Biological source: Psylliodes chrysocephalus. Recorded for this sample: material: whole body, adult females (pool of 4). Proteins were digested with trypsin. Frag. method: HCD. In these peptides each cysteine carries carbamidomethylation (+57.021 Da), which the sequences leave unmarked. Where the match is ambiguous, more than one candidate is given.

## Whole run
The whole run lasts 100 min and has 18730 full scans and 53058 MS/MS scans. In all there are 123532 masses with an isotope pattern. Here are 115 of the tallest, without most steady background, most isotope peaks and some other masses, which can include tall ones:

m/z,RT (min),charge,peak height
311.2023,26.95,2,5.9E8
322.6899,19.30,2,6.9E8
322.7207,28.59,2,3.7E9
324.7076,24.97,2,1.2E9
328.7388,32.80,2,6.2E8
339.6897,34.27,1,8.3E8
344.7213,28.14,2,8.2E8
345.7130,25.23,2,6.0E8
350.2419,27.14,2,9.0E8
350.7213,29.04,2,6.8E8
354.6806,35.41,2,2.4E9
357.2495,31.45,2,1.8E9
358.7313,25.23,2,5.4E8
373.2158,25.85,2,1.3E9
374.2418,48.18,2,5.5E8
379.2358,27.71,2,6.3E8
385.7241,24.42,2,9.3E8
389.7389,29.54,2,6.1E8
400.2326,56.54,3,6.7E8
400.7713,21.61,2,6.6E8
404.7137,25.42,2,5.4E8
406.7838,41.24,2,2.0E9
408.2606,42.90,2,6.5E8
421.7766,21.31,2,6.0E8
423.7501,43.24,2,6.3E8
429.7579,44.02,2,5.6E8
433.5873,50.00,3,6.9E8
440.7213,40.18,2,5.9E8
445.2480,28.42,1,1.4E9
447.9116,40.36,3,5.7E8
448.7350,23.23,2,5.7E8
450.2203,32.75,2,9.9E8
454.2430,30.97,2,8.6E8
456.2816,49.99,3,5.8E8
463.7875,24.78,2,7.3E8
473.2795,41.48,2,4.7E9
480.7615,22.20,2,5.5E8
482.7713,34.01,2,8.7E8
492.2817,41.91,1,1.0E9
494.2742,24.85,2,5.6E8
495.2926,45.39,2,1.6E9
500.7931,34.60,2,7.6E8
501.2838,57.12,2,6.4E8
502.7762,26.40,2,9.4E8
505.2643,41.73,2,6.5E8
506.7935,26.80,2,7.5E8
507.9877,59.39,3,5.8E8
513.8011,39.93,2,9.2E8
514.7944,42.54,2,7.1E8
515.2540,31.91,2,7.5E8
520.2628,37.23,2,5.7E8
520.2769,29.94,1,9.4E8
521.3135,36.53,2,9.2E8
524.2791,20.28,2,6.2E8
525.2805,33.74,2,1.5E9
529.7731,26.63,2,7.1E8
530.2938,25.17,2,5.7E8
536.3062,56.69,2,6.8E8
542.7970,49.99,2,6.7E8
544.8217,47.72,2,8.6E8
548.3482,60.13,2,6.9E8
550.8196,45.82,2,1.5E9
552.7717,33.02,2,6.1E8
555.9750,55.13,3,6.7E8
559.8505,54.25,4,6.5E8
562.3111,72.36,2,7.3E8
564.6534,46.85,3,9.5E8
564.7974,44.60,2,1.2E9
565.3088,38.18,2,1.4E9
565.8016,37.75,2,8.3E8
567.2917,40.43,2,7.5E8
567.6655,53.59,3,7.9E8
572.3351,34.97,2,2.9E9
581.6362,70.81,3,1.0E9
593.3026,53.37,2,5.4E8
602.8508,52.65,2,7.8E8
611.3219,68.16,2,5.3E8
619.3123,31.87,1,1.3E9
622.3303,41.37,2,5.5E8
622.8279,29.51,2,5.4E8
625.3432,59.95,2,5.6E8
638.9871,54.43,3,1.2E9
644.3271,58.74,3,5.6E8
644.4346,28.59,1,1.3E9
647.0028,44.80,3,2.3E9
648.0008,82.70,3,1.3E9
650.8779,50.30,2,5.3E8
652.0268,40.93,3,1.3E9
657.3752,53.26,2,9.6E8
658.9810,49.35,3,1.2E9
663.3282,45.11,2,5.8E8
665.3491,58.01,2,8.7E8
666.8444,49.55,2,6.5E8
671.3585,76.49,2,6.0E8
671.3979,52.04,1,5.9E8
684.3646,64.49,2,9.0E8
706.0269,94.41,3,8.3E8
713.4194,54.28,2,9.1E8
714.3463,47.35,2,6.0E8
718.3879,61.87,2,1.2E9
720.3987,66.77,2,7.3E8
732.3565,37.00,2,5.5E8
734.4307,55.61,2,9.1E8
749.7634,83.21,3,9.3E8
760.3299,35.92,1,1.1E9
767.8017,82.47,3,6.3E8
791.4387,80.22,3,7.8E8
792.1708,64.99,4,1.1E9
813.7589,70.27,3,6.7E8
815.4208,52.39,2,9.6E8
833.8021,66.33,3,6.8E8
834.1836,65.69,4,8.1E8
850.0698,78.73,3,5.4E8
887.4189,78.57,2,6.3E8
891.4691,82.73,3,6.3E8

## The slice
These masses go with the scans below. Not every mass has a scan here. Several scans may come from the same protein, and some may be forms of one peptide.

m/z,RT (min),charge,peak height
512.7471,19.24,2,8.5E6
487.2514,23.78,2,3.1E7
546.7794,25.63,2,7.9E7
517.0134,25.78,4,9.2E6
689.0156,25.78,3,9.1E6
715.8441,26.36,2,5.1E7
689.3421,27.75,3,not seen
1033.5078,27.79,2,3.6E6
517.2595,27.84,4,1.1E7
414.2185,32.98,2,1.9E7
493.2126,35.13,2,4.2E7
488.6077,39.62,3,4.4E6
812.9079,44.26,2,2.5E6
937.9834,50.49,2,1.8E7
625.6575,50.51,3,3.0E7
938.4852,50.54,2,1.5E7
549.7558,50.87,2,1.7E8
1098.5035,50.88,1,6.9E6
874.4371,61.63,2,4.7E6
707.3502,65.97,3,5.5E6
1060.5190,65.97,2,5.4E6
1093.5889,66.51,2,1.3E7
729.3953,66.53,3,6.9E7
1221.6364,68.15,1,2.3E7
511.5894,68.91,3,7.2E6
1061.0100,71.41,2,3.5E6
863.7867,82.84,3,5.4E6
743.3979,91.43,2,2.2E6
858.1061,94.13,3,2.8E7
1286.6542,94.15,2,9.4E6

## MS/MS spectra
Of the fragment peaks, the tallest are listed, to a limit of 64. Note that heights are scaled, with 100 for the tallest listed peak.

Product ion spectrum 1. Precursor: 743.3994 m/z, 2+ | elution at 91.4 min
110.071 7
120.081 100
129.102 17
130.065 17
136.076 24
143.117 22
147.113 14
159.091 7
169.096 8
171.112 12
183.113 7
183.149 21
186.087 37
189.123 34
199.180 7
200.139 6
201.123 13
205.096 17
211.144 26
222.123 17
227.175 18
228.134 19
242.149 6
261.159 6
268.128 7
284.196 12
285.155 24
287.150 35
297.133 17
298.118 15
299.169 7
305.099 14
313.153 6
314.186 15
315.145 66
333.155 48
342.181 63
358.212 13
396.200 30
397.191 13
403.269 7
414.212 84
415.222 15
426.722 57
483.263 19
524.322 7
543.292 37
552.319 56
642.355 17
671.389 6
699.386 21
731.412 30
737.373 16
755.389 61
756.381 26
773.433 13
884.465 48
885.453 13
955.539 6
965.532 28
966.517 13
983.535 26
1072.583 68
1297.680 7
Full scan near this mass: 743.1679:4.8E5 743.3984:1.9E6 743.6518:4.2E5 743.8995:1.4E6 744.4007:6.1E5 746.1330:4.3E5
Interpreted peaks: 120.081 immonium F, 159.091 immonium W, 171.112 y2-H2O, 189.123 y2, 285.155 internal-GQV, 287.150 a2, 297.133 b2-H2O, 298.118 b2-NH3, 299.169 y3-H2O, 315.145 b2, 333.155 internal-FGQ, 342.181 internal-PPF, 358.212 internal-FPL, 396.200 b3-H2O, 397.191 b3-NH3, 414.212 b3, 543.292 internal-PLFGQ, 552.319 internal-PPFPL, 699.386 internal-PPFPLF, 731.412 y7, 737.373 b6-H2O, 755.389 b6, 965.532 b8, 1072.583 y10, 1297.680 b11
Sequence: QWVPPFPLFGQVA - 70%

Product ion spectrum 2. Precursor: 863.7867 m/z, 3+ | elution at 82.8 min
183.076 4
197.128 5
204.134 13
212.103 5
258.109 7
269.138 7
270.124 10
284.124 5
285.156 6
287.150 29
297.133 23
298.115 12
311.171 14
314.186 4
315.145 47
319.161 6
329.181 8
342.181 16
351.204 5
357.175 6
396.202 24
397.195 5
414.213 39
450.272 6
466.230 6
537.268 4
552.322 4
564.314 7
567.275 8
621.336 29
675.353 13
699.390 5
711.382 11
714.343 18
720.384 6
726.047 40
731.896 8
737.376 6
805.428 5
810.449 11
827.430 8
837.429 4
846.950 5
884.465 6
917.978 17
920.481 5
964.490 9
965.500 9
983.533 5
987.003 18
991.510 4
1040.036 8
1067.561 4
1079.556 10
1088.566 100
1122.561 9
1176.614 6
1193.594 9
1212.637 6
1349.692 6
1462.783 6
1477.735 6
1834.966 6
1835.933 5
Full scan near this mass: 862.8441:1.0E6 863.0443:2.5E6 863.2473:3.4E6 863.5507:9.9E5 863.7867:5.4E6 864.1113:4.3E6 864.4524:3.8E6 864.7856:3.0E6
Interpreted peaks: 197.128 internal-VP, 204.134 y2, 285.156 internal-GQV, 287.150 a2, 297.133 b2-H2O, 298.115 b2-NH3, 315.145 b2, 319.161 y3, 329.181 internal-VASA, 342.181 internal-PPF, 396.202 b3-H2O, 414.213 b3, 466.230 y4, 552.322 internal-PPFPL, 567.275 y5, 699.390 internal-PPFPLF, 714.343 y6, 726.047 y20+++, 737.376 b6-H2O, 827.430 y7, 917.978 y17++, 964.490 y8, 965.500 y8 13C, 991.510 y18++, 1040.036 y19++, 1079.556 y20-H2O++, 1088.566 y20++, 1122.561 y10, 1193.594 y11, 1477.735 y14, 1834.966 y17
Sequence: QWVPPFPLFGQVASAHIFTFDGK - 90%

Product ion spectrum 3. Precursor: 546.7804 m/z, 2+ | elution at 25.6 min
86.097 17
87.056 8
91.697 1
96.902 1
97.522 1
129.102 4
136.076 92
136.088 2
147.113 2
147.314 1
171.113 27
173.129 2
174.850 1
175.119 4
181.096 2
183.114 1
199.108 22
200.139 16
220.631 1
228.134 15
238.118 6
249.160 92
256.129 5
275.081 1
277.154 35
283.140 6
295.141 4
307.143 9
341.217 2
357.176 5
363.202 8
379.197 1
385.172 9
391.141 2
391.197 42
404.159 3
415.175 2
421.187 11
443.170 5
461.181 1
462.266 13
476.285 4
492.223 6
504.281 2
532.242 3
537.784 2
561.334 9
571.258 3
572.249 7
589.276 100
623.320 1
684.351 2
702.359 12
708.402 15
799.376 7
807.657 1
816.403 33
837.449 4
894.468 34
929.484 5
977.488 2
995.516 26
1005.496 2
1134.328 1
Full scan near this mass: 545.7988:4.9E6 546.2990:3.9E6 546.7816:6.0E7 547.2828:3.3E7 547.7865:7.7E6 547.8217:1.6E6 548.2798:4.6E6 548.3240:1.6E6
Interpreted peaks: 86.097 immonium L/I, 87.056 immonium N, 129.102 y1-H2O, 136.076 immonium Y, 147.113 y1, 200.139 internal-LN-CO, 228.134 internal-LN, 249.160 a2, 275.081 internal-NC, 277.154 b2, 283.140 internal-PAN, 295.141 y5++, 307.143 y2, 341.217 internal-LNL, 363.202 a3, 391.197 b3, 404.159 y3-NH3, 421.187 y3, 443.170 internal-PANC, 476.285 a4, 492.223 y4, 504.281 b4, 572.249 y5-NH3, 589.276 y5, 702.359 y6, 799.376 y7-NH3, 816.403 y7, 929.484 y8
Sequence: YLNLPANCK - 99%

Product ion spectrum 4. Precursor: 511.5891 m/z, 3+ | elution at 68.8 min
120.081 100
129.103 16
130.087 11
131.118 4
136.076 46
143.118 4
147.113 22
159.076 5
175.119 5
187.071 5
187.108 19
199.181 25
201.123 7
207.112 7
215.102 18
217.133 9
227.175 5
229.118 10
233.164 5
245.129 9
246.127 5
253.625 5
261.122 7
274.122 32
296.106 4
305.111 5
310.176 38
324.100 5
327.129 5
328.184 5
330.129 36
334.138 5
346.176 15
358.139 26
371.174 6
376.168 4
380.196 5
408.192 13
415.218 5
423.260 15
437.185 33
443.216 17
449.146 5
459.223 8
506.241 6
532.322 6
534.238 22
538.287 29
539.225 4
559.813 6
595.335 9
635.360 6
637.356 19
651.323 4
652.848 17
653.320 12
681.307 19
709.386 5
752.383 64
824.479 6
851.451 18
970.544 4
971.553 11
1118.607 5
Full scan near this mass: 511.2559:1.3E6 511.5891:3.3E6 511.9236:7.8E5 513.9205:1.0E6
Interpreted peaks: 120.081 immonium F, 129.103 y1-H2O, 130.087 y1-NH3, 136.076 immonium Y, 147.113 y1, 187.108 internal-VD-CO, 201.123 internal-DL-CO, 215.102 internal-VD, 217.133 internal-PF-CO, 229.118 internal-DL, 245.129 internal-PF, 246.127 a2, 261.122 internal-YP, 274.122 b2, 296.106 internal-CY-CO, 310.176 y2, 324.100 internal-CY, 330.129 internal-DVD, 408.192 internal-YPF, 423.260 y3, 437.185 b3, 443.216 internal-DVDL, 459.223 internal-PFVD, 506.241 a4, 534.238 b4, 538.287 y4, 637.356 y5, 681.307 b5, 752.383 y6, 851.451 y7
Sequence: LCYPFVDVDLYK selected as M+1 - 99%

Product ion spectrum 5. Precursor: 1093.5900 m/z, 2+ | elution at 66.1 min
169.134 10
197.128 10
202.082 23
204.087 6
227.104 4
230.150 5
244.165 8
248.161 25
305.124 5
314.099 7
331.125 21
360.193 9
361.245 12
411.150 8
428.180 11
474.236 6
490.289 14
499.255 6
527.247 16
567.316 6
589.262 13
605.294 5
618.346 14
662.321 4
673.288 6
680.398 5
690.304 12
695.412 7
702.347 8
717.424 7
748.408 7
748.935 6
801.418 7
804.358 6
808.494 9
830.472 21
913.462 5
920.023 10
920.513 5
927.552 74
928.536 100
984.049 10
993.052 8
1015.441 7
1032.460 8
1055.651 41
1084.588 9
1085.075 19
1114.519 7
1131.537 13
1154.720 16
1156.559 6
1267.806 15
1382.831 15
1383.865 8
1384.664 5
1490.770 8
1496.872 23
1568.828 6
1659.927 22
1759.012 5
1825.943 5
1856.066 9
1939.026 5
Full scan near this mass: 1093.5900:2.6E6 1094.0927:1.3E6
Interpreted peaks: 169.134 internal-PV-CO, 197.128 internal-PV, 202.082 b2, 227.104 internal-EP, 230.150 y2-H2O, 248.161 y2, 314.099 b3-NH3, 331.125 b3, 360.193 internal-PVY, 361.245 y3, 411.150 b4-NH3, 428.180 b4, 474.236 internal-PVYN, 490.289 y4, 499.255 a5, 527.247 b5, 567.316 internal-PLVQE, 589.262 internal-PVYND, 618.346 y5, 662.321 a6, 673.288 b6-NH3, 680.398 internal-PLVQEI, 690.304 b6, 702.347 internal-PVYNDL, 717.424 y6, 748.935 y13++, 804.358 b7, 830.472 y14++, 913.462 b16++, 920.023 y16-NH3++, 927.552 y8, 928.536 y16++, 984.049 y17-H2O++, 993.052 y17++, 1015.441 b9-NH3, 1032.460 b9, 1055.651 y9, 1084.588 p-H2O++, 1085.075 p-NH3++, 1114.519 b10-NH3, 1131.537 b10, 1154.720 y10, 1267.806 y11, 1382.831 y12, 1496.872 y13, 1568.828 b14, 1659.927 y14, 1759.012 y15, 1825.943 b16, 1856.066 y16, 1939.026 b17
Sequence: SNEPVYNDLVKPLVQEITK - 99%

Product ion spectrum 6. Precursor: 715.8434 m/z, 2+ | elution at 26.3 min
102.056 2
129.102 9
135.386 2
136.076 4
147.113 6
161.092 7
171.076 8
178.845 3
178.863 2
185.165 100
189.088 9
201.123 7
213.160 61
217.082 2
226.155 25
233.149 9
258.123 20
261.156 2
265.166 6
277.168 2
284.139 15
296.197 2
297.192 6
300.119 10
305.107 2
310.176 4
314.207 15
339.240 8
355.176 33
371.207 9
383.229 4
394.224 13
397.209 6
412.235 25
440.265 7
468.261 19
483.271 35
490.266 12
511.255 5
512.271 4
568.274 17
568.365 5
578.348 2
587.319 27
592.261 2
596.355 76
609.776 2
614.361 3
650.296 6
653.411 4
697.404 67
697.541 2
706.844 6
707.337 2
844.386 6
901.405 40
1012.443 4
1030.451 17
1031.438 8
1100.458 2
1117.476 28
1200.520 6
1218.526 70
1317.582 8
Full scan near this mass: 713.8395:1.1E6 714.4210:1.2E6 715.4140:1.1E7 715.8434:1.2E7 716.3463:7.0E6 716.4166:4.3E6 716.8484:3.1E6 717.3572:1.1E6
Interpreted peaks: 102.056 immonium E, 129.102 y1-H2O, 136.076 immonium Y, 147.113 y1, 161.092 internal-TS-CO, 171.076 internal-TS-H2O, 185.165 a2, 189.088 internal-TS, 201.123 internal-VT, 213.160 b2, 217.082 internal-SE, 296.197 b3-H2O, 310.176 y2, 314.207 b3, 383.229 b4-H2O, 397.209 y3, 511.255 y4, 512.271 b5-H2O, 568.274 y5, 609.776 y11++, 650.296 y12-H2O++, 706.844 p-H2O++, 707.337 p-NH3++, 844.386 y7, 901.405 y8, 1012.443 y9-H2O, 1030.451 y9, 1100.458 y10-NH3, 1117.476 y10, 1200.520 y11-H2O, 1218.526 y11, 1317.582 y12
Sequence: IVTSEGEFGNSYK - 99%

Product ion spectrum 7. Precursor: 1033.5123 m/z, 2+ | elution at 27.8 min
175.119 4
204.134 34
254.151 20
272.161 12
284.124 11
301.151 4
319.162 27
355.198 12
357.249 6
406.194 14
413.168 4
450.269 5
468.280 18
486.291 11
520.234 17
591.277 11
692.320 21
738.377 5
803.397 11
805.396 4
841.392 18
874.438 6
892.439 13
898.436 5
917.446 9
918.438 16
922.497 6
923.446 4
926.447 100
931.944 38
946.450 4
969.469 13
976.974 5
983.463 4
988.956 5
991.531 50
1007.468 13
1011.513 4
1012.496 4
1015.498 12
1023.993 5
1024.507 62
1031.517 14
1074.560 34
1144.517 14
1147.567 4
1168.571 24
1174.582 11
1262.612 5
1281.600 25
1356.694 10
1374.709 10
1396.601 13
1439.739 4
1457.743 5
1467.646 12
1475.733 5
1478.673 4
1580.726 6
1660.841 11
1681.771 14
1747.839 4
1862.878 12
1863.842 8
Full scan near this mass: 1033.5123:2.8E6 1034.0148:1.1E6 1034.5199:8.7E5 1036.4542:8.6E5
Interpreted peaks: 204.134 y2, 254.151 b3-H2O, 272.161 b3, 301.151 y3-H2O, 319.162 y3, 406.194 y4, 468.280 b5-H2O, 486.291 b5, 520.234 y5, 591.277 y6, 692.320 y7, 738.377 b14++, 805.396 y8, 841.392 y16++, 874.438 b17++, 892.439 y9, 922.497 b9, 923.446 b18-NH3++, 931.944 b18++, 976.974 y19++, 1007.468 y10, 1024.507 p-H2O++, 1144.517 y11, 1174.582 b11, 1281.600 y12, 1356.694 b13-H2O, 1374.709 b13, 1396.601 y13, 1457.743 b14-H2O, 1467.646 y14, 1475.733 b14, 1580.726 y15, 1660.841 b16, 1681.771 y16, 1747.839 b17, 1862.878 b18
Sequence: ISAITLADHHDSITANSN[+0.9840]GK - 99%

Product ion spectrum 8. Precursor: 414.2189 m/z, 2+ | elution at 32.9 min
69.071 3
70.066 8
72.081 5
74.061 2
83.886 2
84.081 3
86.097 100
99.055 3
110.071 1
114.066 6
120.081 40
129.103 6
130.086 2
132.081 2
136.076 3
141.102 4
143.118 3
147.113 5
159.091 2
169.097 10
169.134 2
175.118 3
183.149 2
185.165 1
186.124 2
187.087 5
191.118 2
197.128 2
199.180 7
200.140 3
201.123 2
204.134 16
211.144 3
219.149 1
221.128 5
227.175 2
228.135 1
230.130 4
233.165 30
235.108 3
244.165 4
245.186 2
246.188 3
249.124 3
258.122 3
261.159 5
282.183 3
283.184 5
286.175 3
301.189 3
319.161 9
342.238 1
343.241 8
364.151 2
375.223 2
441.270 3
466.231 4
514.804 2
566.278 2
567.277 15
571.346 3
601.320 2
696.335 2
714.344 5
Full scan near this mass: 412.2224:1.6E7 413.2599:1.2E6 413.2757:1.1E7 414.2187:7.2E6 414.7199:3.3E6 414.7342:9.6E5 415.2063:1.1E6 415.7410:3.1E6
Compared with scan 2, this peptide measures about 1761.92 Da lighter. Shared peaks include scan 2's y2, y3, y4, y5 and y6.
Interpreted peaks: 74.061 immonium T, 84.081 immonium K-NH3, 86.097 immonium L/I, 120.081 immonium F, 129.103 y1-H2O, 130.086 y1-NH3, 147.113 y1, 186.124 y2-H2O, 204.134 y2, 221.128 internal-FT-CO, 233.165 a2, 249.124 internal-FT, 261.159 b2, 319.161 y3, 364.151 internal-TFD, 466.231 y4, 567.277 y5, 696.335 y6-H2O, 714.344 y6
Sequence: IFTFDGK - 99%

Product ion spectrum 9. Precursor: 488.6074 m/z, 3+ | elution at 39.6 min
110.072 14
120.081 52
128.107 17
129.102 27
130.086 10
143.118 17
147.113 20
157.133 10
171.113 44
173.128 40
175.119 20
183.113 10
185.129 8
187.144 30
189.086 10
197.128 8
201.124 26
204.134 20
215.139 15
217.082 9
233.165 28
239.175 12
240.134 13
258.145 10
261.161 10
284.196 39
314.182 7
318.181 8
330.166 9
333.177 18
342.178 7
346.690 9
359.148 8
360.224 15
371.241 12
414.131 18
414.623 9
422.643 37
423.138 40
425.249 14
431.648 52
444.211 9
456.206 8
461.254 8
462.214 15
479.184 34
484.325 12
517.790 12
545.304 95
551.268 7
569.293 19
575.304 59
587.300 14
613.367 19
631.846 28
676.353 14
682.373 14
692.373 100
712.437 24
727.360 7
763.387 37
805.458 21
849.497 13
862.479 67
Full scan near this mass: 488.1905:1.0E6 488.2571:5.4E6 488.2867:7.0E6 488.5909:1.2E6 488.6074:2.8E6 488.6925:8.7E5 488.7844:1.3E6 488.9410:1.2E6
Interpreted peaks: 110.072 immonium H, 173.128 a2, 175.119 y1, 183.113 b2-H2O, 201.124 b2, 330.166 internal-TLN[+0.9840], 371.241 y3, 425.249 y7++, 444.211 internal-TLN[+0.9840]N, 484.325 y4, 517.790 y9++, 575.304 y10++, 613.367 y5, 631.846 y11++, 682.373 y12++, 712.437 y6, 849.497 y7
Sequence: VTLN[+0.9840]NAHVELPVR selected as M+1 - 80%; alternatively VTLNN[+0.9840]AHVELPVR selected as M+1 - 5%

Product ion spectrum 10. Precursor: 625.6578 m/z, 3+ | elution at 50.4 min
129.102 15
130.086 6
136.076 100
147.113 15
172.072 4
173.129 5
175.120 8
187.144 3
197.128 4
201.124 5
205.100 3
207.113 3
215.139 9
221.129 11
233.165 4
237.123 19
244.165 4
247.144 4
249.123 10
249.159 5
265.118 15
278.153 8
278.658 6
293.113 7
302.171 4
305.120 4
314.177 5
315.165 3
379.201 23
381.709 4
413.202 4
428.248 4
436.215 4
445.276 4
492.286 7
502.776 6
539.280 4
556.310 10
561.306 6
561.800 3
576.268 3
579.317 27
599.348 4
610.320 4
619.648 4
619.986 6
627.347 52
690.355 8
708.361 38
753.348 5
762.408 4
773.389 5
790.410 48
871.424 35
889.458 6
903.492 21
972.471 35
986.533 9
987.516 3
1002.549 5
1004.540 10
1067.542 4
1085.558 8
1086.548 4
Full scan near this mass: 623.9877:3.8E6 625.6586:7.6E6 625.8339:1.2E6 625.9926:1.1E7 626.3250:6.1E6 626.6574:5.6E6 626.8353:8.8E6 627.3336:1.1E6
Interpreted peaks: 129.102 y1-H2O, 130.086 y1-NH3, 136.076 immonium Y, 147.113 y1, 173.129 internal-SI-CO, 187.144 internal-LT-CO, 197.128 internal-LT-H2O, 201.124 internal-SI, 215.139 internal-LT, 237.123 internal-TY-CO, 265.118 internal-TY, 278.153 y2, 278.658 b5++, 293.113 internal-YE, 302.171 internal-SIT, 314.177 b6++, 315.165 b3, 379.201 y3, 428.248 b4, 436.215 y7++, 492.286 y4, 502.776 b9++, 539.280 b5-NH3, 556.310 b5, 561.306 y5-H2O, 579.317 y5, 599.348 a6, 610.320 b6-NH3, 619.648 p-H2O+++, 619.986 p-NH3+++, 627.347 b6, 690.355 y6-H2O, 708.361 y6, 773.389 b7-NH3, 790.410 b7, 871.424 y7, 903.492 b8, 972.471 y8, 986.533 b9-H2O, 987.516 b9-NH3, 1004.540 b9, 1067.542 y9-H2O, 1085.558 y9
Sequence: KGELQAYLTYESITMK - 99%

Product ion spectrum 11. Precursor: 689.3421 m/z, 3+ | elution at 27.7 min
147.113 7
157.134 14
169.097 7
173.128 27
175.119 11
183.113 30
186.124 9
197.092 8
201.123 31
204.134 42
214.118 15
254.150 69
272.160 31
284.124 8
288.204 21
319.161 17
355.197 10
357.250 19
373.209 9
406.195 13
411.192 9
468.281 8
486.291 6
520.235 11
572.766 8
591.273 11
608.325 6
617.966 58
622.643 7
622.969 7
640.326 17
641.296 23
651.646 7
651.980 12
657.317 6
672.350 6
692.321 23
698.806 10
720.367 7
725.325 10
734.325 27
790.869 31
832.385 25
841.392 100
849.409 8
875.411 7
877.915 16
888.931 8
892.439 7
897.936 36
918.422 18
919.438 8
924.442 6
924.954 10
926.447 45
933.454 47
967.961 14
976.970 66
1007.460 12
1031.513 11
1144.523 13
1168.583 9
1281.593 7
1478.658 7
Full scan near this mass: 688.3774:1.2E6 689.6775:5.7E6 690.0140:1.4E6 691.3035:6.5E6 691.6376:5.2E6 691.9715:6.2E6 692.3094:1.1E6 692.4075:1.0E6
Same neutral mass as scan 7, at another charge and at about the same time. Recurring here: scan 7's y6, y7, y9, y10, y11, y12, y16++ and y19++.
Interpreted peaks: 147.113 y1, 173.128 a2, 183.113 b2-H2O, 186.124 y2-H2O, 201.123 b2, 204.134 y2, 254.150 b3-H2O, 272.160 b3, 319.161 y3, 373.209 internal-SAIT, 406.195 y4, 468.281 b5-H2O, 486.291 b5, 520.235 y5, 572.766 y11++, 591.273 y6, 641.296 y12++, 651.646 y19+++, 651.980 y19+++ 13C, 692.321 y7, 698.806 y13++, 725.325 y14-H2O++, 734.325 y14++, 790.869 y15++, 832.385 y16-H2O++, 841.392 y16++, 875.411 y9-NH3, 888.931 y17-H2O++, 892.439 y9, 897.936 y17++, 924.442 y18-H2O++, 933.454 y18++, 967.961 y19-H2O++, 976.970 y19++, 1007.460 y10, 1144.523 y11, 1281.593 y12
Sequence: ISAITLADHHDSITANSN[+0.9840]GK - 99%

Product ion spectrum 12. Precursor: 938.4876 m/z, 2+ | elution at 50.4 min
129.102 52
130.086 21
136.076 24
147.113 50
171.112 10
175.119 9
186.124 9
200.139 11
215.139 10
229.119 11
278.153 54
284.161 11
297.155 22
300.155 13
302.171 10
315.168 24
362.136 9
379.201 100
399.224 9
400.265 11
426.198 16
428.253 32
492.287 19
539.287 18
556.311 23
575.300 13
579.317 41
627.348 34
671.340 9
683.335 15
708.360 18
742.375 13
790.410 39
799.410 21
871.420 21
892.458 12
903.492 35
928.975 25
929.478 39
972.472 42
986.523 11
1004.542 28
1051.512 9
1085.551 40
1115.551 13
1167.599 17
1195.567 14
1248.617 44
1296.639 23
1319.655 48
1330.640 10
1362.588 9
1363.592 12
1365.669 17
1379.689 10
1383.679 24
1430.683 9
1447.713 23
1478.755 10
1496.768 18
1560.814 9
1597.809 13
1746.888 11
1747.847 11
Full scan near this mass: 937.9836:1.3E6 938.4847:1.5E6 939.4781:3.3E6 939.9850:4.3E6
Interpreted peaks: 129.102 y1-H2O, 130.086 y1-NH3, 136.076 immonium Y, 147.113 y1, 186.124 b2, 215.139 internal-LT, 278.153 y2, 284.161 internal-SIT-H2O, 297.155 b3-H2O, 300.155 internal-GEL, 302.171 internal-SIT, 315.168 b3, 379.201 y3, 428.253 b4, 492.287 y4, 539.287 b5-NH3, 556.311 b5, 575.300 b10-H2O++, 579.317 y5, 627.348 b6, 683.335 b12-H2O++, 708.360 y6, 790.410 b7, 799.410 b14++, 871.420 y7, 903.492 b8, 928.975 p-H2O++, 929.478 p-NH3++, 972.472 y8, 986.523 b9-H2O, 1004.542 b9, 1085.551 y9, 1167.599 b10, 1248.617 y10, 1296.639 b11, 1319.655 y11, 1365.669 b12-H2O, 1383.679 b12, 1430.683 y12-NH3, 1447.713 y12, 1478.755 b13-H2O, 1496.768 b13, 1597.809 b14
Sequence: KGELQAYLTYESITMK selected as M+1 - 99%

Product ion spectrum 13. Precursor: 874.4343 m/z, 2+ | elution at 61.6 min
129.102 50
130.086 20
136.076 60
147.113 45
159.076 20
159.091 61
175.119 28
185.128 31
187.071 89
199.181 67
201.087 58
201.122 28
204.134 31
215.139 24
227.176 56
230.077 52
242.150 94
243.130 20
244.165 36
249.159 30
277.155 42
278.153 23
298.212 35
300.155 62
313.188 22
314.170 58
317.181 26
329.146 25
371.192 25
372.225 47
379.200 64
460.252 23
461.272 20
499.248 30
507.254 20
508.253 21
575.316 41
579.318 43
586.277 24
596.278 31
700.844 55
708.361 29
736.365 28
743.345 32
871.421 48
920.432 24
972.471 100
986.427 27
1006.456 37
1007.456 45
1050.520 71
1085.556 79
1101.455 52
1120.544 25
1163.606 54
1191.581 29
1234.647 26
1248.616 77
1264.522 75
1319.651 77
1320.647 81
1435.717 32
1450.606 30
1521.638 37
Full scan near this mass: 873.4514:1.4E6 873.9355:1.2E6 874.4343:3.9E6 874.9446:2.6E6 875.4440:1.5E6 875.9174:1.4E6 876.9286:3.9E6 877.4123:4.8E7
Interpreted peaks: 129.102 y1-H2O, 130.086 y1-NH3, 136.076 immonium Y, 147.113 y1, 159.076 a2, 187.071 b2, 278.153 y2, 300.155 b3, 313.188 internal-LQA, 371.192 internal-ELQ, 379.200 y3, 499.248 b5, 579.318 y5, 708.361 y6, 871.421 y7, 972.471 y8, 1085.556 y9, 1248.616 y10, 1319.651 y11, 1320.647 y11 13C
Sequence: GELQAYLTYESITMK selected as M+1 - 99%

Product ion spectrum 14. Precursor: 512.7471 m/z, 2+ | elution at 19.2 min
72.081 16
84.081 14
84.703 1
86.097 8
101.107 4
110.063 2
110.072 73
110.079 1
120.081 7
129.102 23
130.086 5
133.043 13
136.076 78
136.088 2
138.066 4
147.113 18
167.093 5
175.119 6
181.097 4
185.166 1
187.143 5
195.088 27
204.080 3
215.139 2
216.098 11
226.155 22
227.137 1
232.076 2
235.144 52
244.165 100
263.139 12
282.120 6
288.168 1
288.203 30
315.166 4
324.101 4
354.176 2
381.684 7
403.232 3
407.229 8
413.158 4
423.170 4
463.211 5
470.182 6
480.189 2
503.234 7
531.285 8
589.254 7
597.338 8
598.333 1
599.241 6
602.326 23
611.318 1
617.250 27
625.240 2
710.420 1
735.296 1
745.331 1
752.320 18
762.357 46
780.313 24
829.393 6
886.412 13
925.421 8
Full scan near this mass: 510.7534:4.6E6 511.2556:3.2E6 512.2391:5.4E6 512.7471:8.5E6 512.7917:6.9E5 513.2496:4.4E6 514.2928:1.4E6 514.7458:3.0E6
Interpreted peaks: 72.081 immonium V, 86.097 immonium L/I, 133.043 immonium C(cam), 136.076 immonium Y, 175.119 y1, 235.144 a2, 263.139 b2, 288.203 y2, 381.684 y6++, 403.232 y3, 423.170 b3, 463.211 y7++, 531.285 y4, 602.326 y5, 745.331 y6-NH3, 762.357 y6, 925.421 y7
Sequence: VYCAQDLR - 99%

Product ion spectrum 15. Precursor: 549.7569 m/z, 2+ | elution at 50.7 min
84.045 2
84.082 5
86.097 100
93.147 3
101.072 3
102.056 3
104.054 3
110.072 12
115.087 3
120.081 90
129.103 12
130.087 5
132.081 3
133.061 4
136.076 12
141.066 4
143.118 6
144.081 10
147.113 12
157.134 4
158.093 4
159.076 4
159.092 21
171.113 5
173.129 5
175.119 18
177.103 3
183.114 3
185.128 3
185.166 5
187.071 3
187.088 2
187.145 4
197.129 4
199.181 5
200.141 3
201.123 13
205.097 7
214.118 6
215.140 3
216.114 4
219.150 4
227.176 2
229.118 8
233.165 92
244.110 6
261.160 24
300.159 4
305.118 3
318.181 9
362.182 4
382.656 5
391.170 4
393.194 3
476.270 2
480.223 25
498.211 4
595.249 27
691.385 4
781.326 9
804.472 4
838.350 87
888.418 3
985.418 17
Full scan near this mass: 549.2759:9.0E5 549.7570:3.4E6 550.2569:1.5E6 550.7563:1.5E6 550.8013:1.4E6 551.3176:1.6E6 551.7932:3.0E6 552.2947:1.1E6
Interpreted peaks: 86.097 immonium L/I, 104.054 immonium M, 120.081 immonium F, 158.093 y1-NH3, 159.092 immonium W, 175.119 y1, 177.103 internal-FG-CO, 205.097 internal-FG, 216.114 internal-GW-CO, 233.165 a2, 244.110 internal-GW, 261.160 b2, 318.181 b3, 382.656 y6-NH3++, 391.170 y6++, 393.194 y3, 480.223 y4, 595.249 y5, 781.326 y6, 838.350 y7, 985.418 y8
Sequence: LFGWDSSMR - 99%

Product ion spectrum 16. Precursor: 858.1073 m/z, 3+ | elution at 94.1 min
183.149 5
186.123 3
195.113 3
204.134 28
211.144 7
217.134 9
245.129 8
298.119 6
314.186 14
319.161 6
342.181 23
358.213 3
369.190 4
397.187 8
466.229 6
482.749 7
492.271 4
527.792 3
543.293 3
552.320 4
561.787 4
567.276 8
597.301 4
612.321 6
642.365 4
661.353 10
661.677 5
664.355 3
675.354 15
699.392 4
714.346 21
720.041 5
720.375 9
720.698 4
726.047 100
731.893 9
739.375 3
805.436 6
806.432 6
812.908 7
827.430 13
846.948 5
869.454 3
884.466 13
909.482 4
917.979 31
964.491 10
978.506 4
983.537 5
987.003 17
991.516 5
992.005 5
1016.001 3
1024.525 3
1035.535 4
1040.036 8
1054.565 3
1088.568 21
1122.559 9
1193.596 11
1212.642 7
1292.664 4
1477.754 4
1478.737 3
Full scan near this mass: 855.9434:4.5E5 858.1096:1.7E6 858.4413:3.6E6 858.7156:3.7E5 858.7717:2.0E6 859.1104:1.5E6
Relative to scan 2, this peptide measures about 17.04 Da lighter. The peaks in common include scan 2's y10, y11, y14, y17++, y18++, y19++, y20++ and y20+++.
Interpreted peaks: 183.149 internal-PL-CO, 186.123 y2-H2O, 195.113 internal-PP, 204.134 y2, 211.144 internal-PL, 217.134 internal-PF-CO, 245.129 internal-PF, 298.119 b2, 319.161 y3, 342.181 internal-PPF, 358.213 internal-FPL, 369.190 a3, 397.187 b3, 466.229 y4, 482.749 y8++, 543.293 internal-PLFGQ, 552.320 internal-PPFPL, 561.787 y10++, 567.276 y5, 597.301 y11++, 642.365 internal-PLFGQV, 714.346 y6, 726.047 y20+++, 739.375 y14++, 812.908 y15++, 827.430 y7, 869.454 y16++, 917.979 y17++, 964.491 y8, 991.516 y18++, 1035.535 y9, 1040.036 y19++, 1088.568 y20++, 1122.559 y10, 1193.596 y11, 1292.664 y12, 1477.754 y14
Sequence: [-17.0265]-QWVPPFPLFGQVASAHIFTFDGK - 99%

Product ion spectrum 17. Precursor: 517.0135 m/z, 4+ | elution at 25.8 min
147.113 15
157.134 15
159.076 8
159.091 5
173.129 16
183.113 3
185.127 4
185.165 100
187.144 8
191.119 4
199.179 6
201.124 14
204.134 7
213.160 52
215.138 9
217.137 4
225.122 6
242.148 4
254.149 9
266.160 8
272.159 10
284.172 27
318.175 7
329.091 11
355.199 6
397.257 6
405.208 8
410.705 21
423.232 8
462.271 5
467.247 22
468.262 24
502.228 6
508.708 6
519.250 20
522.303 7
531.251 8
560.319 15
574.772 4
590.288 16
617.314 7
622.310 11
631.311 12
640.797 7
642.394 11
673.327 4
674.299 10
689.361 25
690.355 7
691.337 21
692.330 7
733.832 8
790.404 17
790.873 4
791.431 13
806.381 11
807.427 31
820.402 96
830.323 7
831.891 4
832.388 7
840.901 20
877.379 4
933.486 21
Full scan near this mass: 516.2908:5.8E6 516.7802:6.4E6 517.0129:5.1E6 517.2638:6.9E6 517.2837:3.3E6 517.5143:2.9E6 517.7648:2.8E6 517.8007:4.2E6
Against scan 11, the neutral mass is about 0.98 Da lighter. Recurring here: scan 11's b2, b3, y1 and y2. Moved by the same mass: that scan's y3 to 318.175, y4 to 405.208, y5 to 519.250, y6 to 590.288, y7 to 691.337.
Interpreted peaks: 147.113 y1, 173.129 a2, 183.113 b2-H2O, 201.124 b2, 204.134 y2, 254.149 b3-H2O, 272.159 b3, 318.175 y3, 405.208 y4, 502.228 y5-NH3, 519.250 y5, 590.288 y6, 622.310 y18+++, 631.311 b12++, 640.797 y12++, 673.327 y7-H2O, 691.337 y7, 733.832 y14++, 831.891 y16-H2O++, 832.388 y16-NH3++, 840.901 y16++
Sequence: ISAITLADHHDSITANSNGK - 99%

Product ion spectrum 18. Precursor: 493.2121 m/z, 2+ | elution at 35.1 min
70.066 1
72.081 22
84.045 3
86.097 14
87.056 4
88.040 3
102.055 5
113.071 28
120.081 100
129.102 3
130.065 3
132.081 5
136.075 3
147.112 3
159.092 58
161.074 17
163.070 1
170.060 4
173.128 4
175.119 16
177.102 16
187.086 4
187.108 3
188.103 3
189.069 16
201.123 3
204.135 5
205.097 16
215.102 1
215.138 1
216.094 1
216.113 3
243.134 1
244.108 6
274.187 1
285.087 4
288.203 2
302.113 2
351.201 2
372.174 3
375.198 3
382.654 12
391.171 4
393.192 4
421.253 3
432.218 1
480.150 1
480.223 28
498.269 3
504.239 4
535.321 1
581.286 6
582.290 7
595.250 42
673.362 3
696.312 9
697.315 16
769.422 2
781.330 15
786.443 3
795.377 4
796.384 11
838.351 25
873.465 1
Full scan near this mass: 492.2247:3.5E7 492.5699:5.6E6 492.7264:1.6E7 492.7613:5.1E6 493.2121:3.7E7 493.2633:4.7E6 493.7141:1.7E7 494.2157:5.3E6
Relative to scan 15, the neutral mass is about 113.09 Da lighter. Shared peaks include scan 15's y1, y3, y4, y5, y6 and y7. Moved by the same mass: that scan's b3 to 205.097 (b2 here).
Interpreted peaks: 88.040 immonium D, 120.081 immonium F, 159.092 immonium W, 175.119 y1, 177.102 a2, 187.086 b2-H2O, 205.097 b2, 216.113 internal-GW-CO, 244.108 internal-GW, 302.113 internal-WD, 382.654 y6-NH3++, 393.192 y3, 480.223 y4, 595.250 y5, 781.330 y6, 838.351 y7
Sequence: FGWDSSMR - 99%

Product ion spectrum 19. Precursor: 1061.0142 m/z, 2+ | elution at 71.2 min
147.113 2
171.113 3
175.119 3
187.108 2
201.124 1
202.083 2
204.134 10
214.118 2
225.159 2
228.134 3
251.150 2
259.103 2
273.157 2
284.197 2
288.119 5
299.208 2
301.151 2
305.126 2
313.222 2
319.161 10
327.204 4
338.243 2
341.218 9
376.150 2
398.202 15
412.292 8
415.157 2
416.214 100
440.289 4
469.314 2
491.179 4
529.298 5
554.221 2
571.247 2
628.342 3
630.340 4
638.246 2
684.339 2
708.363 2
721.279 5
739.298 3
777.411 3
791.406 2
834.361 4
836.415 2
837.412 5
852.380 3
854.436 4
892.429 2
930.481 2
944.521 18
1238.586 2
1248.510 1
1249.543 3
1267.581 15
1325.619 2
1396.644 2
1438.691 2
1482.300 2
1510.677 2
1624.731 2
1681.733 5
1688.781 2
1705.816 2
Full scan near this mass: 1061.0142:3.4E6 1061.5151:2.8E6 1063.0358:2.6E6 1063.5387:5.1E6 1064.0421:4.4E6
Interpreted peaks: 147.113 y1, 171.113 b2, 187.108 y2-NH3, 204.134 y2, 214.118 internal-GVG, 284.197 b3, 301.151 y3-H2O, 313.222 a4, 319.161 y3, 327.204 internal-LGVG, 341.218 b4, 376.150 internal-PYD, 398.202 y4-H2O, 412.292 a5, 415.157 internal-GNNE, 416.214 y4, 440.289 b5, 491.179 internal-PYDD, 529.298 y5, 630.340 y6, 638.246 internal-PYDDF, 708.363 b8-NH3, 739.298 internal-PYDDFT, 777.411 y7, 837.412 b9-NH3, 854.436 b9, 1267.581 y11, 1396.644 y12, 1510.677 y13, 1624.731 y14, 1681.733 y15, 1688.781 b16-NH3, 1705.816 b16
Sequence: GLLGVGNNEPYDDFTIPN[+0.9840]GK - 99%

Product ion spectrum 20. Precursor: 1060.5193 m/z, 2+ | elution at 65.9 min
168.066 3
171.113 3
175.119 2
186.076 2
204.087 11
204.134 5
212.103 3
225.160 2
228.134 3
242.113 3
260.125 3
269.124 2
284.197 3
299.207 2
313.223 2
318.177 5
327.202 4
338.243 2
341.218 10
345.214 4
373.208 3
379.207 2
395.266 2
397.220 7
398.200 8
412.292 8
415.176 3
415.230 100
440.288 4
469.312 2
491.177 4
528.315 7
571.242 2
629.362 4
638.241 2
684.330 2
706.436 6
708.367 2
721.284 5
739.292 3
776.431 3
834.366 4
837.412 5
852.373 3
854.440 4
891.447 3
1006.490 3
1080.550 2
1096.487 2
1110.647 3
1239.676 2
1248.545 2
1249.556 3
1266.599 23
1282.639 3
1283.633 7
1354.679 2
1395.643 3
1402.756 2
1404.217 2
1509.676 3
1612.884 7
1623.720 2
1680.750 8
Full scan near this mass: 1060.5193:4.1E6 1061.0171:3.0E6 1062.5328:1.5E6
Relative to scan 19, this peptide measures about 0.99 Da lighter. The peaks in common include that scan's b2, b3, b4, b5, b9 and y2. Moved by the same mass: that scan's y3 to 318.177, y4 to 415.230, y5 to 528.315, y6 to 629.362, y7 to 776.431.
Interpreted peaks: 171.113 b2, 204.134 y2, 212.103 internal-PN, 269.124 internal-PNG, 284.197 b3, 313.223 a4, 318.177 y3, 327.202 internal-LGVG, 341.218 b4, 397.220 y4-H2O, 398.200 y4-NH3, 412.292 a5, 415.230 y4, 440.288 b5, 491.177 internal-PYDD, 528.315 y5, 629.362 y6, 638.241 internal-PYDDF, 708.367 b8-NH3, 739.292 internal-PYDDFT, 776.431 y7, 837.412 b9-NH3, 854.440 b9, 1006.490 y9, 1266.599 y11, 1395.643 y12, 1509.676 y13, 1623.720 y14, 1680.750 y15
Sequence: GLLGVGNNEPYDDFTIPNGK - 99%

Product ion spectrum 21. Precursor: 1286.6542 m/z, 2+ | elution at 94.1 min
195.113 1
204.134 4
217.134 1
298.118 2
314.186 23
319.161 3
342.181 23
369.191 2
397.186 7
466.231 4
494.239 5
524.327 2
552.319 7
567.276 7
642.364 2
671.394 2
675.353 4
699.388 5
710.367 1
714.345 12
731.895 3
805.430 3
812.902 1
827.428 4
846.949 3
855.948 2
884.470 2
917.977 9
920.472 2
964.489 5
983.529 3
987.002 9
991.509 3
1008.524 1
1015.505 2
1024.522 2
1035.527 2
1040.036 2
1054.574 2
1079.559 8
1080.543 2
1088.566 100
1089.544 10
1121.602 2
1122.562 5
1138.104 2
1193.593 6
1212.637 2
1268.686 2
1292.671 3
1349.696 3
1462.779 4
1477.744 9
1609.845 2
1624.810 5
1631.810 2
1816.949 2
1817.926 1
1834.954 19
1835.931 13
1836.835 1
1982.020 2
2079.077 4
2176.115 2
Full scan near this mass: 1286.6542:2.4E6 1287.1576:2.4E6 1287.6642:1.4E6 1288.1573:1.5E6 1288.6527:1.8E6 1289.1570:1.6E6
Same neutral mass as scan 16, at another charge and at about the same time. Recurring here: scan 16's y11, y12, y14, y15++, y17++, y18++, y19++ and y20++.
Interpreted peaks: 195.113 internal-PP, 204.134 y2, 298.118 b2, 319.161 y3, 342.181 internal-PPF, 369.191 a3, 397.186 b3, 466.231 y4, 494.239 b4, 552.319 internal-PPFPL, 567.276 y5, 642.364 internal-PLFGQV, 699.388 internal-PPFPLF, 714.345 y6, 812.902 y15++, 827.428 y7, 917.977 y17++, 964.489 y8, 991.509 y18++, 1035.527 y9, 1040.036 y19++, 1079.559 y20-H2O++, 1088.566 y20++, 1122.562 y10, 1138.104 y21++, 1193.593 y11, 1292.671 y12, 1477.744 y14, 1624.810 y15, 1816.949 y17-H2O, 1817.926 y17-NH3, 1834.954 y17, 1982.020 y18, 2079.077 y19, 2176.115 y20
Sequence: [-17.0265]-QWVPPFPLFGQVASAHIFTFDGK - 99%

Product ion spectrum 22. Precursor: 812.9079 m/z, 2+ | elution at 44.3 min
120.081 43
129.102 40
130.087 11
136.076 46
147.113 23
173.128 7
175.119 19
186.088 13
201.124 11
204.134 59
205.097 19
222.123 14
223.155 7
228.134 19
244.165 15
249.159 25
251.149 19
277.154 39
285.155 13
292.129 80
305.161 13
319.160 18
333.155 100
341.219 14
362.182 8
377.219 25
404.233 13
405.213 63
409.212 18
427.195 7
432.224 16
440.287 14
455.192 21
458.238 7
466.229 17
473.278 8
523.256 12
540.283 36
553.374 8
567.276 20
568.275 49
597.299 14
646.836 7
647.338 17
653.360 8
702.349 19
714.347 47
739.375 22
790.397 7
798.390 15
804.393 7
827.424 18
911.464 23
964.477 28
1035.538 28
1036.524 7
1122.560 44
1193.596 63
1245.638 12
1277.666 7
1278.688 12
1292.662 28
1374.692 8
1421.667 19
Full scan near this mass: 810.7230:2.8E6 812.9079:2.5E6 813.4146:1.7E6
Relative to scan 8, this peptide measures about 797.38 Da heavier. Recurring here: that scan's y1, y2, y3, y4, y5 and y6.
Interpreted peaks: 120.081 immonium F, 129.102 y1-H2O, 130.087 y1-NH3, 147.113 y1, 186.088 internal-GQ, 204.134 y2, 205.097 b2, 223.155 internal-HI-CO, 228.134 internal-QV, 251.149 internal-HI, 285.155 internal-GQV, 305.161 a3, 319.160 y3, 333.155 b3, 405.213 y7-H2O++, 432.224 b4, 466.229 y4, 567.276 y5, 597.299 y11++, 646.836 y12++, 702.349 b13-H2O++, 714.347 y6, 739.375 y14++, 798.390 b8, 804.393 p-NH3++, 827.424 y7, 911.464 b9, 964.477 y8, 1035.538 y9, 1122.560 y10, 1193.596 y11, 1292.662 y12, 1421.667 b13
Sequence: FGQVASAHIFTFDGK - 99%

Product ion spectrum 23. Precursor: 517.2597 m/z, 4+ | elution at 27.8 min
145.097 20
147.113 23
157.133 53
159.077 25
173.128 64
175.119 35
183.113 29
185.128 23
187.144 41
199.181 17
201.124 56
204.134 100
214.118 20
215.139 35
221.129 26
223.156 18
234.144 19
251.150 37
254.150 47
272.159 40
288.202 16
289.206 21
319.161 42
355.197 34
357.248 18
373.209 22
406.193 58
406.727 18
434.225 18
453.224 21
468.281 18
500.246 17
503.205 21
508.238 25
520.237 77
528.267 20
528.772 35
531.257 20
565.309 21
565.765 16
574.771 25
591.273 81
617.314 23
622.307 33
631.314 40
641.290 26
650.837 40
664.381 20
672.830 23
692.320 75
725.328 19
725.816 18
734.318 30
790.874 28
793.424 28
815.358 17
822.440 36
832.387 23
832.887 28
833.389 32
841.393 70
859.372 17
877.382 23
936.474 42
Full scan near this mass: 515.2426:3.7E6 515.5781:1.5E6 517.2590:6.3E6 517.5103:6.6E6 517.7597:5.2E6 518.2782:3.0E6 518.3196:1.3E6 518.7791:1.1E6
The same neutral mass as scan 7, in a different charge state and at about the same time. The peaks in common include scan 7's b3, y2, y3, y4, y5, y6, y7 and y16++.
Interpreted peaks: 147.113 y1, 157.133 internal-AI-CO, 159.077 internal-SA, 173.128 a2, 183.113 b2-H2O, 185.128 internal-AI, 187.144 internal-IT-CO, 201.124 b2, 204.134 y2, 215.139 internal-IT, 254.150 b3-H2O, 272.159 b3, 319.161 y3, 373.209 internal-SAIT, 406.193 y4, 468.281 b5-H2O, 503.205 y5-NH3, 520.237 y5, 591.273 y6, 622.307 b12-H2O++, 631.314 b12++, 641.290 y12++, 692.320 y7, 725.328 y14-H2O++, 725.816 y14-NH3++, 790.874 y15++, 832.387 y16-H2O++, 832.887 y16-NH3++, 833.389 y16-NH3++ 13C, 841.393 y16++
Sequence: ISAITLADHHDSITANSN[+0.9840]GK - 99%

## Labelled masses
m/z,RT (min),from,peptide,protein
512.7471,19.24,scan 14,VYCAQDLR,Apolipophorin (A0A9P0CET2)
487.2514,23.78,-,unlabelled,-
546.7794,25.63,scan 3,YLNLPANCK,Apolipophorin (A0A9P0CET2)
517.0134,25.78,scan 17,ISAITLADHHDSITANSNGK,Apolipophorin (A0A9P0CET2)
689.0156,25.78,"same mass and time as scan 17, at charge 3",ISAITLADHHDSITANSNGK,Apolipophorin (A0A9P0CET2)
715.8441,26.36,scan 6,IVTSEGEFGNSYK,Apolipophorin (A0A9P0CET2)
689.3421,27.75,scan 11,ISAITLADHHDSITANSN[+0.9840]GK,Apolipophorin (A0A9P0CET2)
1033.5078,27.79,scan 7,ISAITLADHHDSITANSN[+0.9840]GK,Apolipophorin (A0A9P0CET2)
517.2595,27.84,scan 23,ISAITLADHHDSITANSN[+0.9840]GK,Apolipophorin (A0A9P0CET2)
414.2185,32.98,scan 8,IFTFDGK,Apolipophorin (A0A9P0CET2)
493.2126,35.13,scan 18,FGWDSSMR,Apolipophorin (A0A9P0CET2)
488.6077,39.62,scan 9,VTLN[+0.9840]NAHVELPVR selected as M+1 (uncertain),Apolipophorin (A0A9P0CET2)
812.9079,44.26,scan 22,FGQVASAHIFTFDGK,Apolipophorin (A0A9P0CET2)
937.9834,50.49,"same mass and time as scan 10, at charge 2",KGELQAYLTYESITMK,Apolipophorin (A0A9P0CET2)
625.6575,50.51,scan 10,KGELQAYLTYESITMK,Apolipophorin (A0A9P0CET2)
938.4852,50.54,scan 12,KGELQAYLTYESITMK selected as M+1,Apolipophorin (A0A9P0CET2)
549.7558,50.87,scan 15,LFGWDSSMR,Apolipophorin (A0A9P0CET2)
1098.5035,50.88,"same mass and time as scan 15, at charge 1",LFGWDSSMR,Apolipophorin (A0A9P0CET2)
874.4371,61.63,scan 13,GELQAYLTYESITMK selected as M+1,Apolipophorin (A0A9P0CET2)
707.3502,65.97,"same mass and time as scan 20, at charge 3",GLLGVGNNEPYDDFTIPNGK,Apolipophorin (A0A9P0CET2)
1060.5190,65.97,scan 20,GLLGVGNNEPYDDFTIPNGK,Apolipophorin (A0A9P0CET2)
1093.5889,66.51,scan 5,SNEPVYNDLVKPLVQEITK,Apolipophorin (A0A9P0CET2)
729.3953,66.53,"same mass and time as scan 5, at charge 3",SNEPVYNDLVKPLVQEITK,Apolipophorin (A0A9P0CET2)
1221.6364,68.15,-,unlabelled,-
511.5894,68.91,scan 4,LCYPFVDVDLYK selected as M+1,Apolipophorin (A0A9P0CET2)
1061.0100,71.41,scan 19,GLLGVGNNEPYDDFTIPN[+0.9840]GK,Apolipophorin (A0A9P0CET2)
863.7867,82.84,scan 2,QWVPPFPLFGQVASAHIFTFDGK,Apolipophorin (A0A9P0CET2)
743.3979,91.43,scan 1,QWVPPFPLFGQVA (uncertain),"Apolipophorin (A0A9P0CET2), if the peptide is right"
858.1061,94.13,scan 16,[-17.0265]-QWVPPFPLFGQVASAHIFTFDGK,Apolipophorin (A0A9P0CET2)
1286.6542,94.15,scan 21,[-17.0265]-QWVPPFPLFGQVASAHIFTFDGK,Apolipophorin (A0A9P0CET2)

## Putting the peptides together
- Scans 2, 3, 4, 5, 6, 7, 8, 9, 10, 11, 12, 13, 14, 15, 16, 17, 18, 19, 20, 21, 22 and 23: 15 peptides of Apolipophorin (PSYICH_LOCUS3168, A0A9P0CET2). These scans cover residues 2797-2828, 2851-2899, 2906-2913, 2929-2961, 2983-3003 and 3078-3096 of its 3356 residues. Scan 1 may belong here too.